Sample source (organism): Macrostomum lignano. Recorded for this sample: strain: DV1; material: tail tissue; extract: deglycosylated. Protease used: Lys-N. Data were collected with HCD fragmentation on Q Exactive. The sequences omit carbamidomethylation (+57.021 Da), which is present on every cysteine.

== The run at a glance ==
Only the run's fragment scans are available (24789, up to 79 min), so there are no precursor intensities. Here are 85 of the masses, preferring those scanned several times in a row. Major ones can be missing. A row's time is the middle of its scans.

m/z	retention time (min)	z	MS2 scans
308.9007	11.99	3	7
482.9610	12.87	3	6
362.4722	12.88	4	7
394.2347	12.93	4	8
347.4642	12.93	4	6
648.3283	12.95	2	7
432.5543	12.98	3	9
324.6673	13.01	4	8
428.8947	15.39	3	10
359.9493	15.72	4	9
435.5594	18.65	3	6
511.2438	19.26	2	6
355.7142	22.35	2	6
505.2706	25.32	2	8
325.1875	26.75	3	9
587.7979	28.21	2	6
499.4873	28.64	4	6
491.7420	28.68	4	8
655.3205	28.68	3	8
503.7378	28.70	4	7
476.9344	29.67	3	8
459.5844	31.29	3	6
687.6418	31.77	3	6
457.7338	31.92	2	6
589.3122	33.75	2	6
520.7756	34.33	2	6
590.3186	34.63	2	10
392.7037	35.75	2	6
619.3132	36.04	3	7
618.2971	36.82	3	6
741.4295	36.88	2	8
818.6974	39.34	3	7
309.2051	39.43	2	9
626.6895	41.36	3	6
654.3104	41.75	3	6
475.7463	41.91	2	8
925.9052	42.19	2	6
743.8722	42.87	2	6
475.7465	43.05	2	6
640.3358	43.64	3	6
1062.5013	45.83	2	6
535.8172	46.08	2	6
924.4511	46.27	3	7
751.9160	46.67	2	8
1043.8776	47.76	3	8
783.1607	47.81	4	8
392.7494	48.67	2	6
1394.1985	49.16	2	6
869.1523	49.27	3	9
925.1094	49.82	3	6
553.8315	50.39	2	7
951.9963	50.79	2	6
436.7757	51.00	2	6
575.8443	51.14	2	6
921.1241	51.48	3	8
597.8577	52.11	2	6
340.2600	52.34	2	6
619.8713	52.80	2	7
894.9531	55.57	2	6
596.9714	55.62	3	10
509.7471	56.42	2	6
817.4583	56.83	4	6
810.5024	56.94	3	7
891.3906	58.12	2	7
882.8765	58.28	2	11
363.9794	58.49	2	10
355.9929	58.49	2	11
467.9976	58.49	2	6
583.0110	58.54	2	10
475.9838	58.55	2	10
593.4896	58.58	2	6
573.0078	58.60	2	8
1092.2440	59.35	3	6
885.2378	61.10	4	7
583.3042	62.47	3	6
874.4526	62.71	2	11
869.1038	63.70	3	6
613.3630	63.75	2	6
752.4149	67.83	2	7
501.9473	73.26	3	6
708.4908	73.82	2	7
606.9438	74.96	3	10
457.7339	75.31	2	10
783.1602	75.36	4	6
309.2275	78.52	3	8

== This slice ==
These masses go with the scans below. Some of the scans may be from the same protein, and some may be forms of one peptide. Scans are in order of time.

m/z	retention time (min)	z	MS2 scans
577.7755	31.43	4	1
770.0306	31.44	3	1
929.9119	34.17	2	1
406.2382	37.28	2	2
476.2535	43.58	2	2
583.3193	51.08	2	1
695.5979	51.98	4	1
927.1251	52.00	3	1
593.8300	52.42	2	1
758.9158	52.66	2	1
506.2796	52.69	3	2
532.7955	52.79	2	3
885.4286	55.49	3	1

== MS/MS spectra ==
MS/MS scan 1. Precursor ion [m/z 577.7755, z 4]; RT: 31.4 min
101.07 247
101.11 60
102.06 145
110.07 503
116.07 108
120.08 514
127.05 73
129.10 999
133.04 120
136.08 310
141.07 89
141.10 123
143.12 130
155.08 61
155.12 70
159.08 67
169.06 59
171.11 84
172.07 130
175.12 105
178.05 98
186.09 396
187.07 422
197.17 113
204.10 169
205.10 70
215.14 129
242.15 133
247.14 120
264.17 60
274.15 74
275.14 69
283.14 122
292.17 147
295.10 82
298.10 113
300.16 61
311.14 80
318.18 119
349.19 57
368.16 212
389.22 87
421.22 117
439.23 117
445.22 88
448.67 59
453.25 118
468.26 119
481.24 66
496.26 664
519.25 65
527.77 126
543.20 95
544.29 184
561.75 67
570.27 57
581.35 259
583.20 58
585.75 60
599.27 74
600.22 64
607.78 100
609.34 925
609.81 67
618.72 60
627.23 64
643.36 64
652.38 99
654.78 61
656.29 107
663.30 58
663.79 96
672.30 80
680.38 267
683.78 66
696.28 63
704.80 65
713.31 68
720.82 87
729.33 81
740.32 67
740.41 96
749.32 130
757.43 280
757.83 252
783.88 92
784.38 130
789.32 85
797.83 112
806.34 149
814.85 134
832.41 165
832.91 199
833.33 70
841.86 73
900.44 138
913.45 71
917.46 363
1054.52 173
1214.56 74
Candidate: KYFGLANGNECHCGNRILQG
Probability correct: 0.99
Other candidates: none
From: WSC domain-containing protein (BOX15_Mlig011934g4, A0A267GGD4)
Annotated peaks:
* 101.07 = immonium Q
* 101.11 = a1
* 102.06 = immonium E
* 110.07 = immonium H
* 120.08 = immonium F
* 133.04 = immonium C(cam)
* 136.08 = immonium Y
* 143.12 = GL-28 internal
* 171.11 = GL internal
* 172.07 = NG internal
* 186.09 = y2-18
* 187.07 = y2-17
* 204.10 = y2
* 205.10 = FG internal
* 242.15 = LQ internal
* 264.17 = a2
* 274.15 = b2-18
* 275.14 = b2-17
* 283.14 = YF-28 internal
* 292.17 = b2
* 298.10 = CH internal
* 300.16 = y3-17
* 311.14 = YF internal
* 318.18 = FGL internal
* 368.16 = YFG internal
* 389.22 = FGLA internal
* 421.22 = b3-18
* 439.23 = b3
* 468.26 = a4
* 481.24 = YFGL internal
* 496.26 = b4
* 519.25 = y9-17(2+)
* 527.77 = y9(2+)
* 581.35 = a5
* 599.27 = y10-17(2+)
* 607.78 = y10(2+)
* 609.34 = b5
* 652.38 = a6
* 663.30 = y11-18(2+)
* 663.79 = y11-17(2+)
* 672.30 = y11(2+)
* 680.38 = b6
* 720.82 = y12-17(2+)
* 729.33 = y12(2+)
* 740.41 = y7-17
* 749.32 = y13-17(2+)
* 757.43 = y7
* 757.83 = y13(2+)
* 806.34 = y14-17(2+)
* 814.85 = y14(2+)
* 841.86 = y15-17(2+)
* 900.44 = y8-17
* 917.46 = y8
* 1054.52 = y9
* 1214.56 = y10

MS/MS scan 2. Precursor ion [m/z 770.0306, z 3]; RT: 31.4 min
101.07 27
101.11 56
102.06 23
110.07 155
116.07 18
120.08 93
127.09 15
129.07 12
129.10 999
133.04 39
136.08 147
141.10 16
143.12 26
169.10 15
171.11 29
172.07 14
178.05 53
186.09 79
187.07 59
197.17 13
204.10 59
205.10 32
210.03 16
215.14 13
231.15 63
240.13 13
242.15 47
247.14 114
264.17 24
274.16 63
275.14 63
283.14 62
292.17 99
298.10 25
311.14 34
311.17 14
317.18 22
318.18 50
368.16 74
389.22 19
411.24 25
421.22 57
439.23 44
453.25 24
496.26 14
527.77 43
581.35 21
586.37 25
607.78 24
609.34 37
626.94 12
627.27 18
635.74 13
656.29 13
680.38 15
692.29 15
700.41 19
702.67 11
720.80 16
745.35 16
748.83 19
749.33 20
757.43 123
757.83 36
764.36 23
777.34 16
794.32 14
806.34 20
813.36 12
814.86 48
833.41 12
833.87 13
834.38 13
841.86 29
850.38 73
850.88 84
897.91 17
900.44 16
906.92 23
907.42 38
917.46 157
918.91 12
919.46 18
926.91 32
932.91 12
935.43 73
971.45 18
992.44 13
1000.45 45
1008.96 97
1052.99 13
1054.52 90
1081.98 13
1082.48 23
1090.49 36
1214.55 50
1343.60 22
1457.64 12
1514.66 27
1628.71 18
The same neutral mass as scan 1, at another charge and at about the same time. The peaks in common include that scan's y7, y8, y9, y9(2+), y10, y10(2+), y13(2+) and y14(2+).
Candidate: KYFGLANGNECHCGNRILQG
Probability correct: 0.99
Other candidates: none
From: WSC domain-containing protein (BOX15_Mlig011934g4, A0A267GGD4)
Annotated peaks:
* 101.07 = immonium Q
* 101.11 = a1
* 102.06 = immonium E
* 110.07 = immonium H
* 120.08 = immonium F
* 133.04 = immonium C(cam)
* 136.08 = immonium Y
* 143.12 = GL-28 internal
* 171.11 = GL internal
* 172.07 = NG internal
* 186.09 = y2-18
* 187.07 = y2-17
* 204.10 = y2
* 205.10 = FG internal
* 242.15 = LQ internal
* 264.17 = a2
* 274.16 = b2-18
* 275.14 = b2-17
* 283.14 = YF-28 internal
* 292.17 = b2
* 298.10 = CH internal
* 311.14 = YF internal
* 317.18 = y3
* 318.18 = FGL internal
* 368.16 = YFG internal
* 389.22 = FGLA internal
* 411.24 = a3
* 421.22 = b3-18
* 439.23 = b3
* 496.26 = b4
* 527.77 = y9(2+)
* 581.35 = a5
* 586.37 = y5
* 607.78 = y10(2+)
* 609.34 = b5
* 680.38 = b6
* 700.41 = y6
* 720.80 = y12-17(2+)
* 748.83 = y13-18(2+)
* 749.33 = y13-17(2+)
* 757.43 = y7
* 757.83 = y13(2+)
* 764.36 = p-17(3+)
* 806.34 = y14-17(2+)
* 814.86 = y14(2+)
* 841.86 = y15-17(2+)
* 850.38 = y15(2+)
* 850.88 = y15(2+) iso1
* 897.91 = y16-18(2+)
* 900.44 = y8-17
* 906.92 = y16(2+)
* 907.42 = y16(2+) iso1
* 917.46 = y8
* 926.91 = y17-17(2+)
* 935.43 = y17(2+)
* 1000.45 = y18-17(2+)
* 1008.96 = y18(2+)
* 1052.99 = b18(2+)
* 1054.52 = y9
* 1081.98 = y19-17(2+)
* 1082.48 = y19-17(2+) iso1
* 1090.49 = y19(2+)
* 1214.55 = y10
* 1343.60 = y11
* 1457.64 = y12
* 1514.66 = y13
* 1628.71 = y14

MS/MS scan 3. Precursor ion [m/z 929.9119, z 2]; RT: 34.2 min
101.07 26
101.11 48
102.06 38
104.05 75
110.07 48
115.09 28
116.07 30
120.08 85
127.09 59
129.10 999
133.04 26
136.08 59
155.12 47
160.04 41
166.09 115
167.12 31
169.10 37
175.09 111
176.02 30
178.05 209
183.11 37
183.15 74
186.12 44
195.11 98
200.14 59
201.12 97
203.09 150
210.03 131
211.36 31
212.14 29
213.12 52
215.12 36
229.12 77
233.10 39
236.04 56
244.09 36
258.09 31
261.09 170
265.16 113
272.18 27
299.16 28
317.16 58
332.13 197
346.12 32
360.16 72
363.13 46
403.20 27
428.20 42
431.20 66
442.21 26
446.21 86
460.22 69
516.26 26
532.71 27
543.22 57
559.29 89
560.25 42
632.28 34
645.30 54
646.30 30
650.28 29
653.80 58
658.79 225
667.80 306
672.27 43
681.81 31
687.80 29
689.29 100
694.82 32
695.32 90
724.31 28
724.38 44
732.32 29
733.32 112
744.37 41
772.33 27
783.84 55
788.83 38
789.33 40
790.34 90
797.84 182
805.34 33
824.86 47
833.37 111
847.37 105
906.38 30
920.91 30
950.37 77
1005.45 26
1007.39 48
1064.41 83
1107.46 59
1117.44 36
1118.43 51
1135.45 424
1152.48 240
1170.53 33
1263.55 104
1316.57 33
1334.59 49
Candidate: KGMENETCGGAKAMEVF
Probability correct: 0.99
Other candidates: none
From: WSC domain-containing protein (BOX15_Mlig011934g4, A0A267GGD4)
Annotated peaks:
* 101.11 = a1
* 102.06 = immonium E
* 104.05 = immonium M
* 120.08 = immonium F
* 133.04 = immonium C(cam)
* 166.09 = y1
* 169.10 = b2-17
* 175.09 = AM-28 internal
* 186.12 = b2
* 200.14 = AK internal
* 201.12 = EV-28 internal
* 203.09 = AM internal
* 229.12 = EV internal
* 233.10 = ME-28 internal
* 244.09 = EN internal
* 261.09 = ME internal
* 265.16 = y2
* 299.16 = b3-18
* 317.16 = b3
* 332.13 = AME internal
* 346.12 = CGGA internal
* 360.16 = MEV internal
* 428.20 = b4-18
* 431.20 = AMEV internal
* 446.21 = b4
* 460.22 = KAME internal
* 532.71 = b10(2+)
* 543.22 = b5-17
* 560.25 = b5
* 632.28 = b12(2+)
* 658.79 = b13-18(2+)
* 667.80 = b13(2+)
* 672.27 = b6-17
* 689.29 = b6
* 724.31 = b14-18(2+)
* 724.38 = y6
* 733.32 = b14(2+)
* 772.33 = b7-18
* 788.83 = b15-18(2+)
* 789.33 = b15-17(2+)
* 790.34 = b7
* 797.84 = b15(2+)
* 847.37 = b16(2+)
* 920.91 = p-18(2+)
* 950.37 = b8
* 1007.39 = b9
* 1064.41 = b10
* 1107.46 = a11
* 1117.44 = b11-18
* 1118.43 = b11-17
* 1135.45 = b11
* 1170.53 = y11
* 1263.55 = b12
* 1316.57 = b13-18
* 1334.59 = b13

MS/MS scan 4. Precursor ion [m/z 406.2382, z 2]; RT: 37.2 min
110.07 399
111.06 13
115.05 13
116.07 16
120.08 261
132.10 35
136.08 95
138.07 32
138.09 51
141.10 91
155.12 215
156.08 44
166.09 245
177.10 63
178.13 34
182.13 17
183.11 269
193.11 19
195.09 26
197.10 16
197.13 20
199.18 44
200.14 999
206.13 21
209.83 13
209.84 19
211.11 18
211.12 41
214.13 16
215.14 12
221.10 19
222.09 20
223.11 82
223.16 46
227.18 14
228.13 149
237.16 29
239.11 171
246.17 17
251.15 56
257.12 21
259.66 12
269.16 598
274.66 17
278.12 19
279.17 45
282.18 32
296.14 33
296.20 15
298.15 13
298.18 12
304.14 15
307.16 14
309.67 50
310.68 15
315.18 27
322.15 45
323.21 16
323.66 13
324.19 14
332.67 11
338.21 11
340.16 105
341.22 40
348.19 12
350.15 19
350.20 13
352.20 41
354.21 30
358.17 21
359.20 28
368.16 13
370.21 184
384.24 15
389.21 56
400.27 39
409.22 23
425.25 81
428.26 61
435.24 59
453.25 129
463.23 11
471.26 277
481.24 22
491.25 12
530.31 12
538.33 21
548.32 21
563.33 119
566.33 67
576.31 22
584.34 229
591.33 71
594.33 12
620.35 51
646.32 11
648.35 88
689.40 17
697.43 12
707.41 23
Candidate: NLLTTHI
Probability correct: 0.99
Other candidates: none
From: WSC domain-containing protein (BOX15_Mlig011934g4, A0A267GGD4)
Annotated peaks:
* 110.07 = immonium H
* 132.10 = y1
* 197.13 = LT-18 internal
* 199.18 = LL-28 internal
* 200.14 = a2
* 211.11 = b2-17
* 211.12 = TH-28 internal
* 215.14 = LT internal
* 221.10 = TH-18 internal
* 227.18 = LL internal
* 228.13 = b2
* 239.11 = TH internal
* 251.15 = y2-18
* 269.16 = y2
* 322.15 = TTH-18 internal
* 323.21 = b3-18
* 324.19 = b3-17
* 340.16 = TTH internal
* 341.22 = b3
* 352.20 = y3-18
* 370.21 = y3
* 453.25 = y4-18
* 471.26 = y4
* 566.33 = y5-18
* 584.34 = y5
* 697.43 = y6

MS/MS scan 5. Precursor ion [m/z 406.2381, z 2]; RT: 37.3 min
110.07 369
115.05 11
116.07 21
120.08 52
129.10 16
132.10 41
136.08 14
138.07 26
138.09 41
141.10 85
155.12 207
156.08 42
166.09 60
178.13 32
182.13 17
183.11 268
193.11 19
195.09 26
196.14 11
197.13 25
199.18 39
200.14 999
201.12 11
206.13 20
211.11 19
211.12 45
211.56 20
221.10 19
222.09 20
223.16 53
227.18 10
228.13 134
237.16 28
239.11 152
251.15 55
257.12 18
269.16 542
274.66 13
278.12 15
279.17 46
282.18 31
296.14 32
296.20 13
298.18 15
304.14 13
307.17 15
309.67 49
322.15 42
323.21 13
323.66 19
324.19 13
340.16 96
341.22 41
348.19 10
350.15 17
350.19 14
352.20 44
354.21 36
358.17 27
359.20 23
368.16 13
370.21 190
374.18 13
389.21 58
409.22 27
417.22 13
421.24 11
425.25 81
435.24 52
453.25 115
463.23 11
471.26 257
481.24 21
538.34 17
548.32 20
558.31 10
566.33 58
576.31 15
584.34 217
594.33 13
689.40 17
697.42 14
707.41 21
Same precursor as scan 4 and at about the same time. Recurring here: that scan's b2, b3, y1, y2, y3, y4, y5 and y6.
Candidate: NLLTTHI
Probability correct: 0.99
Other candidates: none
From: WSC domain-containing protein (BOX15_Mlig011934g4, A0A267GGD4)
Annotated peaks:
* 110.07 = immonium H
* 132.10 = y1
* 199.18 = LL-28 internal
* 200.14 = a2
* 211.11 = b2-17
* 211.12 = TH-28 internal
* 221.10 = TH-18 internal
* 227.18 = LL internal
* 228.13 = b2
* 239.11 = TH internal
* 251.15 = y2-18
* 269.16 = y2
* 322.15 = TTH-18 internal
* 323.21 = b3-18
* 324.19 = b3-17
* 340.16 = TTH internal
* 341.22 = b3
* 352.20 = y3-18
* 370.21 = y3
* 453.25 = y4-18
* 471.26 = y4
* 566.33 = y5-18
* 584.34 = y5
* 697.42 = y6

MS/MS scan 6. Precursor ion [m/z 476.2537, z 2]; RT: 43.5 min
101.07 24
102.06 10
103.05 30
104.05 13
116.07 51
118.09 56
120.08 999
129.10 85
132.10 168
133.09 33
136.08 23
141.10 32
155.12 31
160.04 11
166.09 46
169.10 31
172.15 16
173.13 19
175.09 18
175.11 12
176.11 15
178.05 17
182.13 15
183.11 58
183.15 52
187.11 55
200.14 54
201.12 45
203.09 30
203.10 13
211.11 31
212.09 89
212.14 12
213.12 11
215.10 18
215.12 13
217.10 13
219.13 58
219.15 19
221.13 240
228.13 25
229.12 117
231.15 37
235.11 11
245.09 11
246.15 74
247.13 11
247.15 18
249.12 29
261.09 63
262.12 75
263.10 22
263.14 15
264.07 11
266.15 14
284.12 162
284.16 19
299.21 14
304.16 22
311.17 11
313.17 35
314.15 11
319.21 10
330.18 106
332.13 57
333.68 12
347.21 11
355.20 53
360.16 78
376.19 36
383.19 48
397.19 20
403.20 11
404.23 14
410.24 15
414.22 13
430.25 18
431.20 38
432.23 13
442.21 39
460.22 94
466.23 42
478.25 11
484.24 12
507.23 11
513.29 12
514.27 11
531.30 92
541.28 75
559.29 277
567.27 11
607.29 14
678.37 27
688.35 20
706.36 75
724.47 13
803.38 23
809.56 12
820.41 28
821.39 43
Candidate: KAMEVFNL
Probability correct: 0.99
Other candidates: none
From: WSC domain-containing protein (BOX15_Mlig011934g4, A0A267GGD4)
Annotated peaks:
* 102.06 = immonium E
* 104.05 = immonium M
* 120.08 = immonium F
* 132.10 = y1
* 172.15 = a2
* 175.09 = AM-28 internal
* 182.13 = b2-18
* 183.11 = b2-17
* 200.14 = b2
* 203.09 = AM internal
* 219.15 = VF-28 internal
* 228.13 = y2-18
* 229.12 = y2-17
* 246.15 = y2
* 247.15 = VF internal
* 261.09 = ME internal
* 262.12 = FN internal
* 313.17 = b3-18
* 314.15 = b3-17
* 332.13 = AME internal
* 360.16 = MEV internal
* 376.19 = y3-17
* 431.20 = AMEV internal
* 432.23 = a4
* 442.21 = b4-18
* 460.22 = b4
* 507.23 = MEVF internal
* 531.30 = a5
* 541.28 = b5-18
* 559.29 = b5
* 678.37 = a6
* 688.35 = b6-18
* 706.36 = b6
* 803.38 = b7-17
* 820.41 = b7

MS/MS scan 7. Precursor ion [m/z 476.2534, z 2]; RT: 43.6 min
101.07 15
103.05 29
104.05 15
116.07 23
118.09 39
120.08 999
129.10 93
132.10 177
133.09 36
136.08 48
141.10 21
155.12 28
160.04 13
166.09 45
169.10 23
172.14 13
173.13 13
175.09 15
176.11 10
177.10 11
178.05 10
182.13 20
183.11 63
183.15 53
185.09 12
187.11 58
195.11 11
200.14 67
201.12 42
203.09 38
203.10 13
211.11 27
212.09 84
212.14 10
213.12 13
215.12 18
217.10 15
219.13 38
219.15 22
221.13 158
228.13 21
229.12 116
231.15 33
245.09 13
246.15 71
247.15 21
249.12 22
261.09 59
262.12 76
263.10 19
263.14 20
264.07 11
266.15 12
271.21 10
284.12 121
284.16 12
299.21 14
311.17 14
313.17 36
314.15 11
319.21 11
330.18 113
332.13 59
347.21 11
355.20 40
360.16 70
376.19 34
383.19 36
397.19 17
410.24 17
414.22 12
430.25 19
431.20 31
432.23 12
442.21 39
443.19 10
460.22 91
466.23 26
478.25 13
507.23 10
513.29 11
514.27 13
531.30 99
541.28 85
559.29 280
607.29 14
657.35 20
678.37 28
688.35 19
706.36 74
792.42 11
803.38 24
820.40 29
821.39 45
Same precursor as scan 6 and at about the same time. Shared peaks include scan 6's b2, b4, b5, b6, b7, y1 and y2.
Candidate: KAMEVFNL
Probability correct: 0.99
Other candidates: none
From: WSC domain-containing protein (BOX15_Mlig011934g4, A0A267GGD4)
Annotated peaks:
* 104.05 = immonium M
* 120.08 = immonium F
* 132.10 = y1
* 172.14 = a2
* 175.09 = AM-28 internal
* 182.13 = b2-18
* 183.11 = b2-17
* 200.14 = b2
* 203.09 = AM internal
* 219.15 = VF-28 internal
* 228.13 = y2-18
* 229.12 = y2-17
* 246.15 = y2
* 247.15 = VF internal
* 261.09 = ME internal
* 262.12 = FN internal
* 313.17 = b3-18
* 314.15 = b3-17
* 332.13 = AME internal
* 360.16 = MEV internal
* 376.19 = y3-17
* 431.20 = AMEV internal
* 432.23 = a4
* 442.21 = b4-18
* 460.22 = b4
* 507.23 = MEVF internal
* 531.30 = a5
* 541.28 = b5-18
* 559.29 = b5
* 678.37 = a6
* 688.35 = b6-18
* 706.36 = b6
* 803.38 = b7-17
* 820.40 = b7

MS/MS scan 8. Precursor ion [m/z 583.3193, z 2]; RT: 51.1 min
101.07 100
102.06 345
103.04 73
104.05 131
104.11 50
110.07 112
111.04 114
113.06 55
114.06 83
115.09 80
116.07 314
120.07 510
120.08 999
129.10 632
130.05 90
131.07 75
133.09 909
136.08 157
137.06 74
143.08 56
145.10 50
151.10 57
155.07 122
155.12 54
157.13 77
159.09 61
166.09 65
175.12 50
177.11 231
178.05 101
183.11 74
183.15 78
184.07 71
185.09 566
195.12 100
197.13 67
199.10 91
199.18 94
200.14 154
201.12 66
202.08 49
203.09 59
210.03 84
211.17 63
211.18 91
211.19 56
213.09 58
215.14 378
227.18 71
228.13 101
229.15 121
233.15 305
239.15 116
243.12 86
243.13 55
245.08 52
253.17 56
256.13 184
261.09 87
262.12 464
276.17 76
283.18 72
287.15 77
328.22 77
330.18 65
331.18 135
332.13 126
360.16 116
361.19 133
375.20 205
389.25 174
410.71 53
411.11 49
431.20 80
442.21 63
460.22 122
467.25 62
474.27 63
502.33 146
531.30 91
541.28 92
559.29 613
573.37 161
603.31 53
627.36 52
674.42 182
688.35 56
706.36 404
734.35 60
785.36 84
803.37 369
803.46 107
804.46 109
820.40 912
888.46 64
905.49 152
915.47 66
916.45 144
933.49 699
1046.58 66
Relative to scan 6, the neutral mass is about 214.13 Da heavier. Recurring here: that scan's b2, b4, b5, b6 and b7.
Candidate: KAMEVFNLLT
Probability correct: 0.99
Other candidates: none
From: WSC domain-containing protein (BOX15_Mlig011934g4, A0A267GGD4)
Annotated peaks:
* 102.06 = y1-18
* 104.05 = immonium M
* 120.07 = y1
* 120.08 = immonium F
* 183.11 = b2-17
* 199.18 = LL-28 internal
* 200.14 = b2
* 203.09 = AM internal
* 215.14 = y2-18
* 227.18 = LL internal
* 228.13 = NL internal
* 233.15 = y2
* 261.09 = ME internal
* 262.12 = FN internal
* 328.22 = y3-18
* 331.18 = b3
* 332.13 = AME internal
* 360.16 = MEV internal
* 361.19 = VFN internal
* 375.20 = FNL internal
* 410.71 = b7(2+)
* 431.20 = AMEV internal
* 442.21 = b4-18
* 460.22 = b4
* 467.25 = b8(2+)
* 474.27 = VFNL internal
* 531.30 = a5
* 541.28 = b5-18
* 559.29 = b5
* 688.35 = b6-18
* 706.36 = b6
* 803.37 = b7-17
* 820.40 = b7
* 905.49 = a8
* 915.47 = b8-18
* 916.45 = b8-17
* 933.49 = b8
* 1046.58 = b9

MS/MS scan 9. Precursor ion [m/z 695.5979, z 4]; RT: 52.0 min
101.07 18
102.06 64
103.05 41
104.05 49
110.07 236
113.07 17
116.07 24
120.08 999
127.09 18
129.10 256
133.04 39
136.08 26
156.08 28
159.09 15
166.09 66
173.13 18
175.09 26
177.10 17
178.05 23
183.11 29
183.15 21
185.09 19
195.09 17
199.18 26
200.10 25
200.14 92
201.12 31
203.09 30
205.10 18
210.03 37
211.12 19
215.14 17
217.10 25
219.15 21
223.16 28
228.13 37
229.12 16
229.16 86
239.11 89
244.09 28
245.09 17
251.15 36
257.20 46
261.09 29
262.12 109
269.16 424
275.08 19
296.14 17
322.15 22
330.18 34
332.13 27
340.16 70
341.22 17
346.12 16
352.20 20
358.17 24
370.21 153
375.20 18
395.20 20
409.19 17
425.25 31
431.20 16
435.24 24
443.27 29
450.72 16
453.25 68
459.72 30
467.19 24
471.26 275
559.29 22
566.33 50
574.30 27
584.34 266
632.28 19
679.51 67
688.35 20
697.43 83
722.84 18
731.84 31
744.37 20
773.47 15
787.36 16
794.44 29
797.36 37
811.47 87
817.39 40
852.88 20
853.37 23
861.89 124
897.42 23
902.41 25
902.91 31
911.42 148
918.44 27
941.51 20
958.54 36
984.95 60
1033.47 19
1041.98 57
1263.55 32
Compared with scan 4, this peptide measures about 1967.90 Da heavier. Recurring here: that scan's y2, y3, y4, y5 and y6.
Candidate: KKGMENETCGGAKAMEVFNLLTTHI
Probability correct: 0.99
Other candidates: none
From: WSC domain-containing protein (BOX15_Mlig011934g4, A0A267GGD4)
Annotated peaks:
* 102.06 = immonium E
* 104.05 = immonium M
* 110.07 = immonium H
* 120.08 = immonium F
* 129.10 = b2(2+)
* 133.04 = immonium C(cam)
* 175.09 = AM-28 internal
* 200.14 = AK internal
* 201.12 = EV-28 internal
* 203.09 = AM internal
* 211.12 = TH-28 internal
* 215.14 = LT internal
* 228.13 = NL internal
* 229.12 = EV internal
* 239.11 = TH internal
* 244.09 = EN internal
* 251.15 = y2-18
* 257.20 = b2
* 261.09 = ME internal
* 262.12 = FN internal
* 269.16 = y2
* 275.08 = CGG internal
* 322.15 = TTH-18 internal
* 332.13 = AME internal
* 340.16 = TTH internal
* 341.22 = NLL internal
* 346.12 = CGGA internal
* 352.20 = y3-18
* 370.21 = y3
* 375.20 = FNL internal
* 409.19 = b7(2+)
* 431.20 = AMEV internal
* 450.72 = b8-18(2+)
* 453.25 = y4-18
* 459.72 = b8(2+)
* 471.26 = y4
* 566.33 = y5-18
* 574.30 = b5
* 584.34 = y5
* 632.28 = b12(2+)
* 688.35 = b6
* 697.43 = y6
* 722.84 = b14-18(2+)
* 731.84 = b14(2+)
* 797.36 = b15(2+)
* 811.47 = y7
* 817.39 = b7
* 852.88 = b16-18(2+)
* 853.37 = b16-17(2+)
* 861.89 = b16(2+)
* 902.41 = b17-18(2+)
* 902.91 = b17-17(2+)
* 911.42 = b17(2+)
* 918.44 = b8
* 941.51 = y8-17
* 958.54 = y8
* 984.95 = b18(2+)
* 1033.47 = b19-17(2+)
* 1041.98 = b19(2+)
* 1263.55 = b12

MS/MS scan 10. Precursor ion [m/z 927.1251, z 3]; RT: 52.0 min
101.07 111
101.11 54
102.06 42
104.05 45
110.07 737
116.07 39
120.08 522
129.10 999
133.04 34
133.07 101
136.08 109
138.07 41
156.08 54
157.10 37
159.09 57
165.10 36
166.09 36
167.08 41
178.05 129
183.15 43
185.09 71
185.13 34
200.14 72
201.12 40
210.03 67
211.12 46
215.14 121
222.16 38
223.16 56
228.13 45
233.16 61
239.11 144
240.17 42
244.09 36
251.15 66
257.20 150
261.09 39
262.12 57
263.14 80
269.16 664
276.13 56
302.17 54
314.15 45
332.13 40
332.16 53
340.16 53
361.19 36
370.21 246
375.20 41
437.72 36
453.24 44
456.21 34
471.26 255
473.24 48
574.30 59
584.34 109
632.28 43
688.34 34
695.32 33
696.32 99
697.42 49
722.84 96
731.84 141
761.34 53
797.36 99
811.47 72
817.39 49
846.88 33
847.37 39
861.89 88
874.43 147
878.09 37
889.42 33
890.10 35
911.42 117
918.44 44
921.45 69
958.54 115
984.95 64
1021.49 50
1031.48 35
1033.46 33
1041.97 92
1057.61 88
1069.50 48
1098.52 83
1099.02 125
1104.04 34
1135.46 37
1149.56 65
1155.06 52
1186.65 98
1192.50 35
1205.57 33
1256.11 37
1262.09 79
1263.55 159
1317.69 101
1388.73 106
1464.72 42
Same neutral mass as scan 9, in a different charge state and at about the same time. Shared peaks include that scan's b19(2+), y2, y3, y4, y5, y6, y7 and y8.
Candidate: KKGMENETCGGAKAMEVFNLLTTHI
Probability correct: 0.99
Other candidates: none
From: WSC domain-containing protein (BOX15_Mlig011934g4, A0A267GGD4)
Annotated peaks:
* 101.11 = a1
* 102.06 = immonium E
* 104.05 = immonium M
* 110.07 = immonium H
* 120.08 = immonium F
* 129.10 = b2(2+)
* 133.04 = immonium C(cam)
* 200.14 = AK internal
* 211.12 = TH-28 internal
* 215.14 = LT internal
* 228.13 = NL internal
* 239.11 = TH internal
* 240.17 = b2-17
* 244.09 = EN internal
* 251.15 = y2-18
* 257.20 = b2
* 261.09 = ME internal
* 262.12 = FN internal
* 269.16 = y2
* 332.13 = AME internal
* 340.16 = TTH internal
* 361.19 = VFN internal
* 370.21 = y3
* 375.20 = FNL internal
* 453.24 = y4-18
* 471.26 = y4
* 574.30 = b5
* 584.34 = y5
* 632.28 = b12(2+)
* 688.34 = b6
* 696.32 = b13(2+)
* 697.42 = y6
* 722.84 = b14-18(2+)
* 731.84 = b14(2+)
* 797.36 = b15(2+)
* 811.47 = y7
* 817.39 = b7
* 861.89 = b16(2+)
* 911.42 = b17(2+)
* 918.44 = b8
* 921.45 = p-17(3+)
* 958.54 = y8
* 984.95 = b18(2+)
* 1033.46 = b19-17(2+)
* 1041.97 = b19(2+)
* 1057.61 = y9
* 1098.52 = b20(2+)
* 1099.02 = b20(2+) iso1
* 1155.06 = b21(2+)
* 1186.65 = y10
* 1192.50 = b11
* 1205.57 = b22(2+)
* 1256.11 = b23(2+)
* 1262.09 = y23(2+)
* 1263.55 = b12
* 1317.69 = y11
* 1388.73 = y12

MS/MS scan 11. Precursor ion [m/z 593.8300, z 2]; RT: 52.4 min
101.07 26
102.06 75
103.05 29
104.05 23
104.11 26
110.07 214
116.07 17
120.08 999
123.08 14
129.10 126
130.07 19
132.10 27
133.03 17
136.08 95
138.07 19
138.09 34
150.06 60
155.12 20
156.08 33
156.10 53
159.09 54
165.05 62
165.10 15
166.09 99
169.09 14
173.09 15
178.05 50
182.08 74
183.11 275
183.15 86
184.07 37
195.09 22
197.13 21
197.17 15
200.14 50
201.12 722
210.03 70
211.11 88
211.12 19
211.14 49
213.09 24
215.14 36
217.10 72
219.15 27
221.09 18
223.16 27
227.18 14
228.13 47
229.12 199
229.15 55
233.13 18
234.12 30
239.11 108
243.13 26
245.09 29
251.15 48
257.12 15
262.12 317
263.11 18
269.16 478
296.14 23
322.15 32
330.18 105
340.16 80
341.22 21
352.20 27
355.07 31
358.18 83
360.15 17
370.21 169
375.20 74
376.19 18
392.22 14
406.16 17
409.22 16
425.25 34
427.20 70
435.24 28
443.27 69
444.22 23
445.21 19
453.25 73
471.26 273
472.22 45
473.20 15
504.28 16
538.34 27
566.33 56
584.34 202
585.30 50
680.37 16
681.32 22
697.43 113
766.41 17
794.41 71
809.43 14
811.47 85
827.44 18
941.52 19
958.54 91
Relative to scan 4, this peptide measures about 375.18 Da heavier. Recurring here: scan 4's y1, y2, y3, y4, y5 and y6.
Candidate: EVFNLLTTHI
Probability correct: 0.99
Other candidates: none
From: WSC domain-containing protein (BOX15_Mlig011934g4, A0A267GGD4)
Annotated peaks:
* 102.06 = a1
* 110.07 = immonium H
* 120.08 = immonium F
* 132.10 = y1
* 197.13 = LT-18 internal
* 200.14 = NL-28 internal
* 201.12 = a2
* 211.11 = b2-18
* 211.12 = TH-28 internal
* 215.14 = LT internal
* 227.18 = LL internal
* 228.13 = NL internal
* 229.12 = b2
* 234.12 = FN-28 internal
* 239.11 = TH internal
* 251.15 = y2-18
* 262.12 = FN internal
* 269.16 = y2
* 322.15 = TTH-18 internal
* 340.16 = TTH internal
* 341.22 = NLL internal
* 352.20 = y3-18
* 358.18 = b3-18
* 370.21 = y3
* 375.20 = FNL internal
* 376.19 = b3
* 453.25 = y4-18
* 471.26 = y4
* 472.22 = b4-18
* 473.20 = b4-17
* 566.33 = y5-18
* 584.34 = y5
* 697.43 = y6
* 811.47 = y7
* 941.52 = y8-17
* 958.54 = y8

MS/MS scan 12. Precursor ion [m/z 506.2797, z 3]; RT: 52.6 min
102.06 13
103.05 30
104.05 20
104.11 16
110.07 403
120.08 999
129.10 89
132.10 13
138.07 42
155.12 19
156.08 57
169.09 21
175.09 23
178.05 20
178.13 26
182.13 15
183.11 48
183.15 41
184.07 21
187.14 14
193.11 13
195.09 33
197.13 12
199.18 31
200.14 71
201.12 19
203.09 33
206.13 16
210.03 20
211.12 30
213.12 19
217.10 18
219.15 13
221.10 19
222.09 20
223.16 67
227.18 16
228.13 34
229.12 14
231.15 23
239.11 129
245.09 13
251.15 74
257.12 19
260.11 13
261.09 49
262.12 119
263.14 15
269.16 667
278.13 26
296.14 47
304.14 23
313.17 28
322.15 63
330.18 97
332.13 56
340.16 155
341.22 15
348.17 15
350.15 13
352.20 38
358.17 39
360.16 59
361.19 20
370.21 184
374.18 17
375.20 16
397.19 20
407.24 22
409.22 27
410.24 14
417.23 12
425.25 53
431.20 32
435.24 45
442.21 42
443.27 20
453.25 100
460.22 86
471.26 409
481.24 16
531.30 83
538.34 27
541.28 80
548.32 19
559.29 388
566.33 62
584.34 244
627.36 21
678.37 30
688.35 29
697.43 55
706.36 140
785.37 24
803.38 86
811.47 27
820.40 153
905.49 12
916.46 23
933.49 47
Against scan 11, the neutral mass is about 330.17 Da heavier. Recurring here: that scan's y1, y2, y3, y4, y5, y6 and y7. Shifted by that mass: that scan's b2 to 559.29 (b5 here), b3 to 706.36 (b6 here).
Candidate: KAMEVFNLLTTHI
Probability correct: 0.99
Other candidates: none
From: WSC domain-containing protein (BOX15_Mlig011934g4, A0A267GGD4)
Annotated peaks:
* 102.06 = immonium E
* 104.05 = immonium M
* 110.07 = immonium H
* 120.08 = immonium F
* 132.10 = y1
* 175.09 = AM-28 internal
* 182.13 = b2-18
* 183.11 = b2-17
* 199.18 = LL-28 internal
* 200.14 = b2
* 201.12 = EV-28 internal
* 203.09 = AM internal
* 211.12 = TH-28 internal
* 221.10 = TH-18 internal
* 227.18 = LL internal
* 228.13 = NL internal
* 229.12 = EV internal
* 239.11 = TH internal
* 251.15 = y2-18
* 261.09 = ME internal
* 262.12 = FN internal
* 269.16 = y2
* 313.17 = b3-18
* 322.15 = TTH-18 internal
* 332.13 = AME internal
* 340.16 = TTH internal
* 341.22 = NLL internal
* 352.20 = y3-18
* 360.16 = MEV internal
* 361.19 = VFN internal
* 370.21 = y3
* 375.20 = FNL internal
* 431.20 = AMEV internal
* 442.21 = b4-18
* 453.25 = y4-18
* 460.22 = b4
* 471.26 = y4
* 531.30 = a5
* 541.28 = b5-18
* 559.29 = b5
* 566.33 = y5-18
* 584.34 = y5
* 678.37 = a6
* 688.35 = b6-18
* 697.43 = y6
* 706.36 = b6
* 803.38 = b7-17
* 811.47 = y7
* 820.40 = b7
* 905.49 = a8
* 916.46 = b8-17
* 933.49 = b8

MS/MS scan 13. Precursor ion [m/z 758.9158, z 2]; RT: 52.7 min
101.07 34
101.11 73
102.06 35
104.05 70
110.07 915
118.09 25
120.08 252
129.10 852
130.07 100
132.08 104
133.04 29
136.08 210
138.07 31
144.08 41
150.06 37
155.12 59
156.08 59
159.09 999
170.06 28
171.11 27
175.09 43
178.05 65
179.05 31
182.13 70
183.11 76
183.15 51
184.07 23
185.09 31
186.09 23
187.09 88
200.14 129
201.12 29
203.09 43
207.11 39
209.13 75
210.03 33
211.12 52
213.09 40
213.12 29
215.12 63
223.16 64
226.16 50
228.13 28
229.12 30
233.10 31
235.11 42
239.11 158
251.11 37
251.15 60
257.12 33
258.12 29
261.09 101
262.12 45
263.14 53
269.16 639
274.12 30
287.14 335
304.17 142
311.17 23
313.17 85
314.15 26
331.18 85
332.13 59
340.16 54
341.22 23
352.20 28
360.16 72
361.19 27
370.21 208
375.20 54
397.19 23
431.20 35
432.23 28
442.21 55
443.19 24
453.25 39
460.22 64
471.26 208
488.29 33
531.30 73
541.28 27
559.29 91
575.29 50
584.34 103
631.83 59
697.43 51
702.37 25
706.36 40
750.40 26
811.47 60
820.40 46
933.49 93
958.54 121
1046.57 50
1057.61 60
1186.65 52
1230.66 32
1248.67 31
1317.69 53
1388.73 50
The same neutral mass as scan 12, at another charge and at about the same time. The peaks in common include that scan's b7, b8, y2, y3, y4, y5, y6 and y7.
Candidate: KAMEVFNLLTTHI
Probability correct: 0.99
Other candidates: none
From: WSC domain-containing protein (BOX15_Mlig011934g4, A0A267GGD4)
Annotated peaks:
* 101.11 = a1
* 102.06 = immonium E
* 104.05 = immonium M
* 110.07 = immonium H
* 120.08 = immonium F
* 175.09 = AM-28 internal
* 182.13 = b2-18
* 183.11 = b2-17
* 200.14 = b2
* 201.12 = EV-28 internal
* 203.09 = AM internal
* 211.12 = TH-28 internal
* 228.13 = NL internal
* 229.12 = EV internal
* 233.10 = ME-28 internal
* 239.11 = TH internal
* 251.15 = y2-18
* 261.09 = ME internal
* 262.12 = FN internal
* 269.16 = y2
* 313.17 = b3-18
* 314.15 = b3-17
* 331.18 = b3
* 332.13 = AME internal
* 340.16 = TTH internal
* 341.22 = NLL internal
* 352.20 = y3-18
* 360.16 = MEV internal
* 361.19 = VFN internal
* 370.21 = y3
* 375.20 = FNL internal
* 431.20 = AMEV internal
* 432.23 = a4
* 442.21 = b4-18
* 443.19 = b4-17
* 453.25 = y4-18
* 460.22 = b4
* 471.26 = y4
* 488.29 = FNLL internal
* 531.30 = a5
* 541.28 = b5-18
* 559.29 = b5
* 584.34 = y5
* 697.43 = y6
* 706.36 = b6
* 750.40 = p-17(2+)
* 811.47 = y7
* 820.40 = b7
* 933.49 = b8
* 958.54 = y8
* 1046.57 = b9
* 1057.61 = y9
* 1186.65 = y10
* 1230.66 = b11-18
* 1248.67 = b11
* 1317.69 = y11
* 1388.73 = y12

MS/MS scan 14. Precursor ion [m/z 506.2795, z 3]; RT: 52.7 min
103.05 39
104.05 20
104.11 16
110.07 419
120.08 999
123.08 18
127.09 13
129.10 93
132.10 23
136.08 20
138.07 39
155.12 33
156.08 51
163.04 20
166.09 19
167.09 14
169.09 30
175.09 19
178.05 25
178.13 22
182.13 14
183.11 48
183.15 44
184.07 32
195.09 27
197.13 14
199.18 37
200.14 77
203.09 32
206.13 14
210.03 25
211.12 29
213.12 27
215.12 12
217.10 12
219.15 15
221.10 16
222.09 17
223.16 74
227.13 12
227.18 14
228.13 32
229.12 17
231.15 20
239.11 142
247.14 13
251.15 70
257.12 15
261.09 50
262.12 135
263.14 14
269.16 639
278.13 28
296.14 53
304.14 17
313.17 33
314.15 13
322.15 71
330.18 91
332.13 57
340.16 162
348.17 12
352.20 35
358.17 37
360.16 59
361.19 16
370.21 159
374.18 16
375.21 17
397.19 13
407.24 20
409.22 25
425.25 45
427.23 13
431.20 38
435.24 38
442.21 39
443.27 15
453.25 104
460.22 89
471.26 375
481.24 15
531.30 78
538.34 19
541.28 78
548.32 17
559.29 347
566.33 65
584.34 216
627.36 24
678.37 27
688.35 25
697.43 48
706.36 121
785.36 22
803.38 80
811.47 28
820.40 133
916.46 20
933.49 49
Same neutral mass as scan 13, at another charge and at about the same time. Recurring here: scan 13's b7, b8, y2, y3, y4, y5, y6 and y7.
Candidate: KAMEVFNLLTTHI
Probability correct: 0.99
Other candidates: none
From: WSC domain-containing protein (BOX15_Mlig011934g4, A0A267GGD4)
Annotated peaks:
* 104.05 = immonium M
* 110.07 = immonium H
* 120.08 = immonium F
* 132.10 = y1
* 175.09 = AM-28 internal
* 182.13 = b2-18
* 183.11 = b2-17
* 199.18 = LL-28 internal
* 200.14 = b2
* 203.09 = AM internal
* 211.12 = TH-28 internal
* 219.15 = VF-28 internal
* 221.10 = TH-18 internal
* 227.13 = y4-18(2+)
* 227.18 = LL internal
* 228.13 = NL internal
* 229.12 = EV internal
* 239.11 = TH internal
* 247.14 = VF internal
* 251.15 = y2-18
* 261.09 = ME internal
* 262.12 = FN internal
* 269.16 = y2
* 313.17 = b3-18
* 314.15 = b3-17
* 322.15 = TTH-18 internal
* 332.13 = AME internal
* 340.16 = TTH internal
* 352.20 = y3-18
* 360.16 = MEV internal
* 361.19 = VFN internal
* 370.21 = y3
* 375.21 = FNL internal
* 431.20 = AMEV internal
* 442.21 = b4-18
* 453.25 = y4-18
* 460.22 = b4
* 471.26 = y4
* 531.30 = a5
* 541.28 = b5-18
* 559.29 = b5
* 566.33 = y5-18
* 584.34 = y5
* 678.37 = a6
* 688.35 = b6-18
* 697.43 = y6
* 706.36 = b6
* 803.38 = b7-17
* 811.47 = y7
* 820.40 = b7
* 916.46 = b8-17
* 933.49 = b8

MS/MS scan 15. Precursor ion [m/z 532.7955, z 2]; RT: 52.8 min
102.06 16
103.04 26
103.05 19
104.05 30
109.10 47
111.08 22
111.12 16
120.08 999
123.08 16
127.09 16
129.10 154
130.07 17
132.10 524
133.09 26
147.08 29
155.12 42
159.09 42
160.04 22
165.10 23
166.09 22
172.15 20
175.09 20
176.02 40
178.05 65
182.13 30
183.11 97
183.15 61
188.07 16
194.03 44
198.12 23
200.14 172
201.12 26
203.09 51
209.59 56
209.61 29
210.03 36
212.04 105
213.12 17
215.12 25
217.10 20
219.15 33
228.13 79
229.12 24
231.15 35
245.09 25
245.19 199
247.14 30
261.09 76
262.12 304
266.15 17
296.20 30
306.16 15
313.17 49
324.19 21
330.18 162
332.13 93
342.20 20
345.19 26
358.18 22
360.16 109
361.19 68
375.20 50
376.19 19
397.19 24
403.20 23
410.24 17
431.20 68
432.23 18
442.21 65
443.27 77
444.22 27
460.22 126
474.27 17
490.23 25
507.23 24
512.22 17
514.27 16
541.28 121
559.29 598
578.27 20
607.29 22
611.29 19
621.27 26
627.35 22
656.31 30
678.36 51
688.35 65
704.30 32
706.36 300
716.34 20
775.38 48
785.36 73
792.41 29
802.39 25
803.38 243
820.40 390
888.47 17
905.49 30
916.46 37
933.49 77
Against scan 8, this peptide measures about 101.05 Da lighter. Recurring here: scan 8's b2, b4, b5, b6, b7 and b8. Moved by the same mass: that scan's y2 to 132.10 (y1 here).
Candidate: KAMEVFNLL
Probability correct: 0.99
Other candidates: none
From: WSC domain-containing protein (BOX15_Mlig011934g4, A0A267GGD4)
Annotated peaks:
* 102.06 = immonium E
* 104.05 = immonium M
* 120.08 = immonium F
* 132.10 = y1
* 172.15 = a2
* 175.09 = AM-28 internal
* 182.13 = b2-18
* 183.11 = b2-17
* 200.14 = b2
* 201.12 = EV-28 internal
* 203.09 = AM internal
* 219.15 = VF-28 internal
* 228.13 = NL internal
* 229.12 = EV internal
* 245.19 = y2
* 247.14 = VF internal
* 261.09 = ME internal
* 262.12 = FN internal
* 313.17 = b3-18
* 332.13 = AME internal
* 342.20 = y3-17
* 358.18 = EVF-18 internal
* 360.16 = MEV internal
* 361.19 = VFN internal
* 375.20 = FNL internal
* 376.19 = EVF internal
* 431.20 = AMEV internal
* 432.23 = a4
* 442.21 = b4-18
* 460.22 = b4
* 474.27 = VFNL internal
* 490.23 = EVFN internal
* 507.23 = MEVF internal
* 541.28 = b5-18
* 559.29 = b5
* 678.36 = a6
* 688.35 = b6-18
* 706.36 = b6
* 792.41 = a7
* 802.39 = b7-18
* 803.38 = b7-17
* 820.40 = b7
* 905.49 = a8
* 916.46 = b8-17
* 933.49 = b8

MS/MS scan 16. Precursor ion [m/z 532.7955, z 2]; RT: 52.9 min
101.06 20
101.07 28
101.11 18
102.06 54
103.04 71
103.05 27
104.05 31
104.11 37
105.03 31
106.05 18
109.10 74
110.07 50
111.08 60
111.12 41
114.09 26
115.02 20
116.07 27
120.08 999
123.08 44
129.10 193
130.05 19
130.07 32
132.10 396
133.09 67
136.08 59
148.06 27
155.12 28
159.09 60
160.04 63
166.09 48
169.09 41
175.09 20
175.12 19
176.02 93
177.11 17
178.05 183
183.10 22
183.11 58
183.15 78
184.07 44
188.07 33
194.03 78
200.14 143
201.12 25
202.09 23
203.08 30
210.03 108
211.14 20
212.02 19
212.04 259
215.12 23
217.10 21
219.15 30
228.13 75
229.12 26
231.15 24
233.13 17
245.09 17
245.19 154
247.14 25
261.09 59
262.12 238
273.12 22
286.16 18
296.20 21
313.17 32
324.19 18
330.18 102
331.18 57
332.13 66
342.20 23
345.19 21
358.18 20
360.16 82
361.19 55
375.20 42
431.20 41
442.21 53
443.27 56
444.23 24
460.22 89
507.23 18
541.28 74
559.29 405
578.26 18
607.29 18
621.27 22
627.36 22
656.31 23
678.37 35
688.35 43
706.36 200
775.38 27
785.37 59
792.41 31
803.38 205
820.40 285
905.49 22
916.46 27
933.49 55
Same precursor as scan 15 and at about the same time. The peaks in common include that scan's b2, b4, b5, b6, b7, b8, y1 and y2.
Candidate: KAMEVFNLL
Probability correct: 0.99
Other candidates: none
From: WSC domain-containing protein (BOX15_Mlig011934g4, A0A267GGD4)
Annotated peaks:
* 101.11 = a1
* 102.06 = immonium E
* 104.05 = immonium M
* 114.09 = y1-18
* 120.08 = immonium F
* 132.10 = y1
* 175.09 = AM-28 internal
* 183.11 = b2-17
* 200.14 = b2
* 201.12 = EV-28 internal
* 203.08 = AM internal
* 219.15 = VF-28 internal
* 228.13 = NL internal
* 229.12 = EV internal
* 245.19 = y2
* 247.14 = VF internal
* 261.09 = ME internal
* 262.12 = FN internal
* 313.17 = b3-18
* 331.18 = b3
* 332.13 = AME internal
* 342.20 = y3-17
* 360.16 = MEV internal
* 361.19 = VFN internal
* 375.20 = FNL internal
* 431.20 = AMEV internal
* 442.21 = b4-18
* 460.22 = b4
* 507.23 = MEVF internal
* 541.28 = b5-18
* 559.29 = b5
* 678.37 = a6
* 688.35 = b6-18
* 706.36 = b6
* 792.41 = a7
* 803.38 = b7-17
* 820.40 = b7
* 905.49 = a8
* 916.46 = b8-17
* 933.49 = b8

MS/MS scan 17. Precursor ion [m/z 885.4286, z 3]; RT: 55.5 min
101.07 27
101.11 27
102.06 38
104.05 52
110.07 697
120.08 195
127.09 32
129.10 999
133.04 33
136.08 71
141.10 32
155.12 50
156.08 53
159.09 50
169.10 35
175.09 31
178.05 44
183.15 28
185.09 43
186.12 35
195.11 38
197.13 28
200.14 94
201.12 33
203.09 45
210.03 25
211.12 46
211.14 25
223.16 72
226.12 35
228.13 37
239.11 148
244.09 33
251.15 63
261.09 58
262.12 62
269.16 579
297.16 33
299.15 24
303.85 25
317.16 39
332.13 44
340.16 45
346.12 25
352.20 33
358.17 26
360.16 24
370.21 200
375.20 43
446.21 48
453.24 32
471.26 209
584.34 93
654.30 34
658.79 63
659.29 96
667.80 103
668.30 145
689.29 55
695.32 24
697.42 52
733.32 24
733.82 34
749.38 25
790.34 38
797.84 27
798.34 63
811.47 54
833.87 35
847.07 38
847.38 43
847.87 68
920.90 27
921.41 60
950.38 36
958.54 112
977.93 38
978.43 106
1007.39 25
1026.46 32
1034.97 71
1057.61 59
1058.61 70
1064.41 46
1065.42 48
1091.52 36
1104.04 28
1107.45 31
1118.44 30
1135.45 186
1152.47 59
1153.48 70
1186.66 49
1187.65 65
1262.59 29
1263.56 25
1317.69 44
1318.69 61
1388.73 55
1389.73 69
Candidate: KGMENETCGGAKAMEVFNLLTTHI via the M+3 peak
Probability correct: 0.99
Other candidates: none
From: WSC domain-containing protein (BOX15_Mlig011934g4, A0A267GGD4)
Annotated peaks:
* 101.11 = a1
* 102.06 = immonium E
* 104.05 = immonium M
* 110.07 = immonium H
* 120.08 = immonium F
* 133.04 = immonium C(cam)
* 169.10 = b2-17
* 175.09 = AM-28 internal
* 186.12 = b2
* 200.14 = AK internal
* 203.09 = AM internal
* 211.12 = TH-28 internal
* 228.13 = NL internal
* 239.11 = TH internal
* 244.09 = EN internal
* 251.15 = y2-18
* 261.09 = ME internal
* 262.12 = FN internal
* 269.16 = y2
* 299.15 = b3-18
* 317.16 = b3
* 332.13 = AME internal
* 340.16 = TTH internal
* 346.12 = CGGA internal
* 352.20 = y3-18
* 360.16 = MEV internal
* 370.21 = y3
* 375.20 = FNL internal
* 446.21 = b4
* 453.24 = y4-18
* 471.26 = y4
* 584.34 = y5
* 658.79 = b13-18(2+)
* 659.29 = b13-18(2+) iso1
* 667.80 = b13(2+)
* 668.30 = b13(2+) iso1
* 689.29 = b6
* 697.42 = y6
* 733.32 = b14(2+)
* 733.82 = b14(2+) iso1
* 790.34 = b7
* 797.84 = b15(2+)
* 798.34 = b15(2+) iso1
* 811.47 = y7
* 847.38 = b16(2+)
* 847.87 = b16(2+) iso1
* 920.90 = b17(2+)
* 921.41 = b17(2+) iso1
* 950.38 = b8
* 958.54 = y8
* 977.93 = b18(2+)
* 978.43 = b18(2+) iso1
* 1007.39 = b9
* 1057.61 = y9
* 1058.61 = y9 iso1
* 1064.41 = b10
* 1065.42 = b10 iso1
* 1107.45 = a11
* 1135.45 = b11
* 1186.66 = y10
* 1317.69 = y11
* 1318.69 = y11 iso1
* 1388.73 = y12
* 1389.73 = y12 iso1

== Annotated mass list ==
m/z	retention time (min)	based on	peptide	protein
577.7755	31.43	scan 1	KYFGLANGNECHCGNRILQG	WSC domain-containing protein (A0A267GGD4)
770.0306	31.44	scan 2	KYFGLANGNECHCGNRILQG	WSC domain-containing protein (A0A267GGD4)
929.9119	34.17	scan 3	KGMENETCGGAKAMEVF	WSC domain-containing protein (A0A267GGD4)
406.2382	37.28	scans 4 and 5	NLLTTHI	WSC domain-containing protein (A0A267GGD4)
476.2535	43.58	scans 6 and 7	KAMEVFNL	WSC domain-containing protein (A0A267GGD4)
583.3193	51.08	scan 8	KAMEVFNLLT	WSC domain-containing protein (A0A267GGD4)
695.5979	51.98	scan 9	KKGMENETCGGAKAMEVFNLLTTHI	WSC domain-containing protein (A0A267GGD4)
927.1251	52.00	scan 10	KKGMENETCGGAKAMEVFNLLTTHI	WSC domain-containing protein (A0A267GGD4)
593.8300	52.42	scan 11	EVFNLLTTHI	WSC domain-containing protein (A0A267GGD4)
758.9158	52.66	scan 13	KAMEVFNLLTTHI	WSC domain-containing protein (A0A267GGD4)
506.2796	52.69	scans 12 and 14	KAMEVFNLLTTHI	WSC domain-containing protein (A0A267GGD4)
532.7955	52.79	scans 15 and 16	KAMEVFNLL	WSC domain-containing protein (A0A267GGD4)
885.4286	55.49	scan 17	KGMENETCGGAKAMEVFNLLTTHI via the M+3 peak	WSC domain-containing protein (A0A267GGD4)

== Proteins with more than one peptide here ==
- Scans 1, 2, 3, 4, 5, 6, 7, 8, 9, 10, 11, 12, 13, 14, 15, 16 and 17: 10 peptides of WSC domain-containing protein (BOX15_Mlig011934g4, A0A267GGD4). These scans cover residues 114-133 and 146-170 of its 170 residues.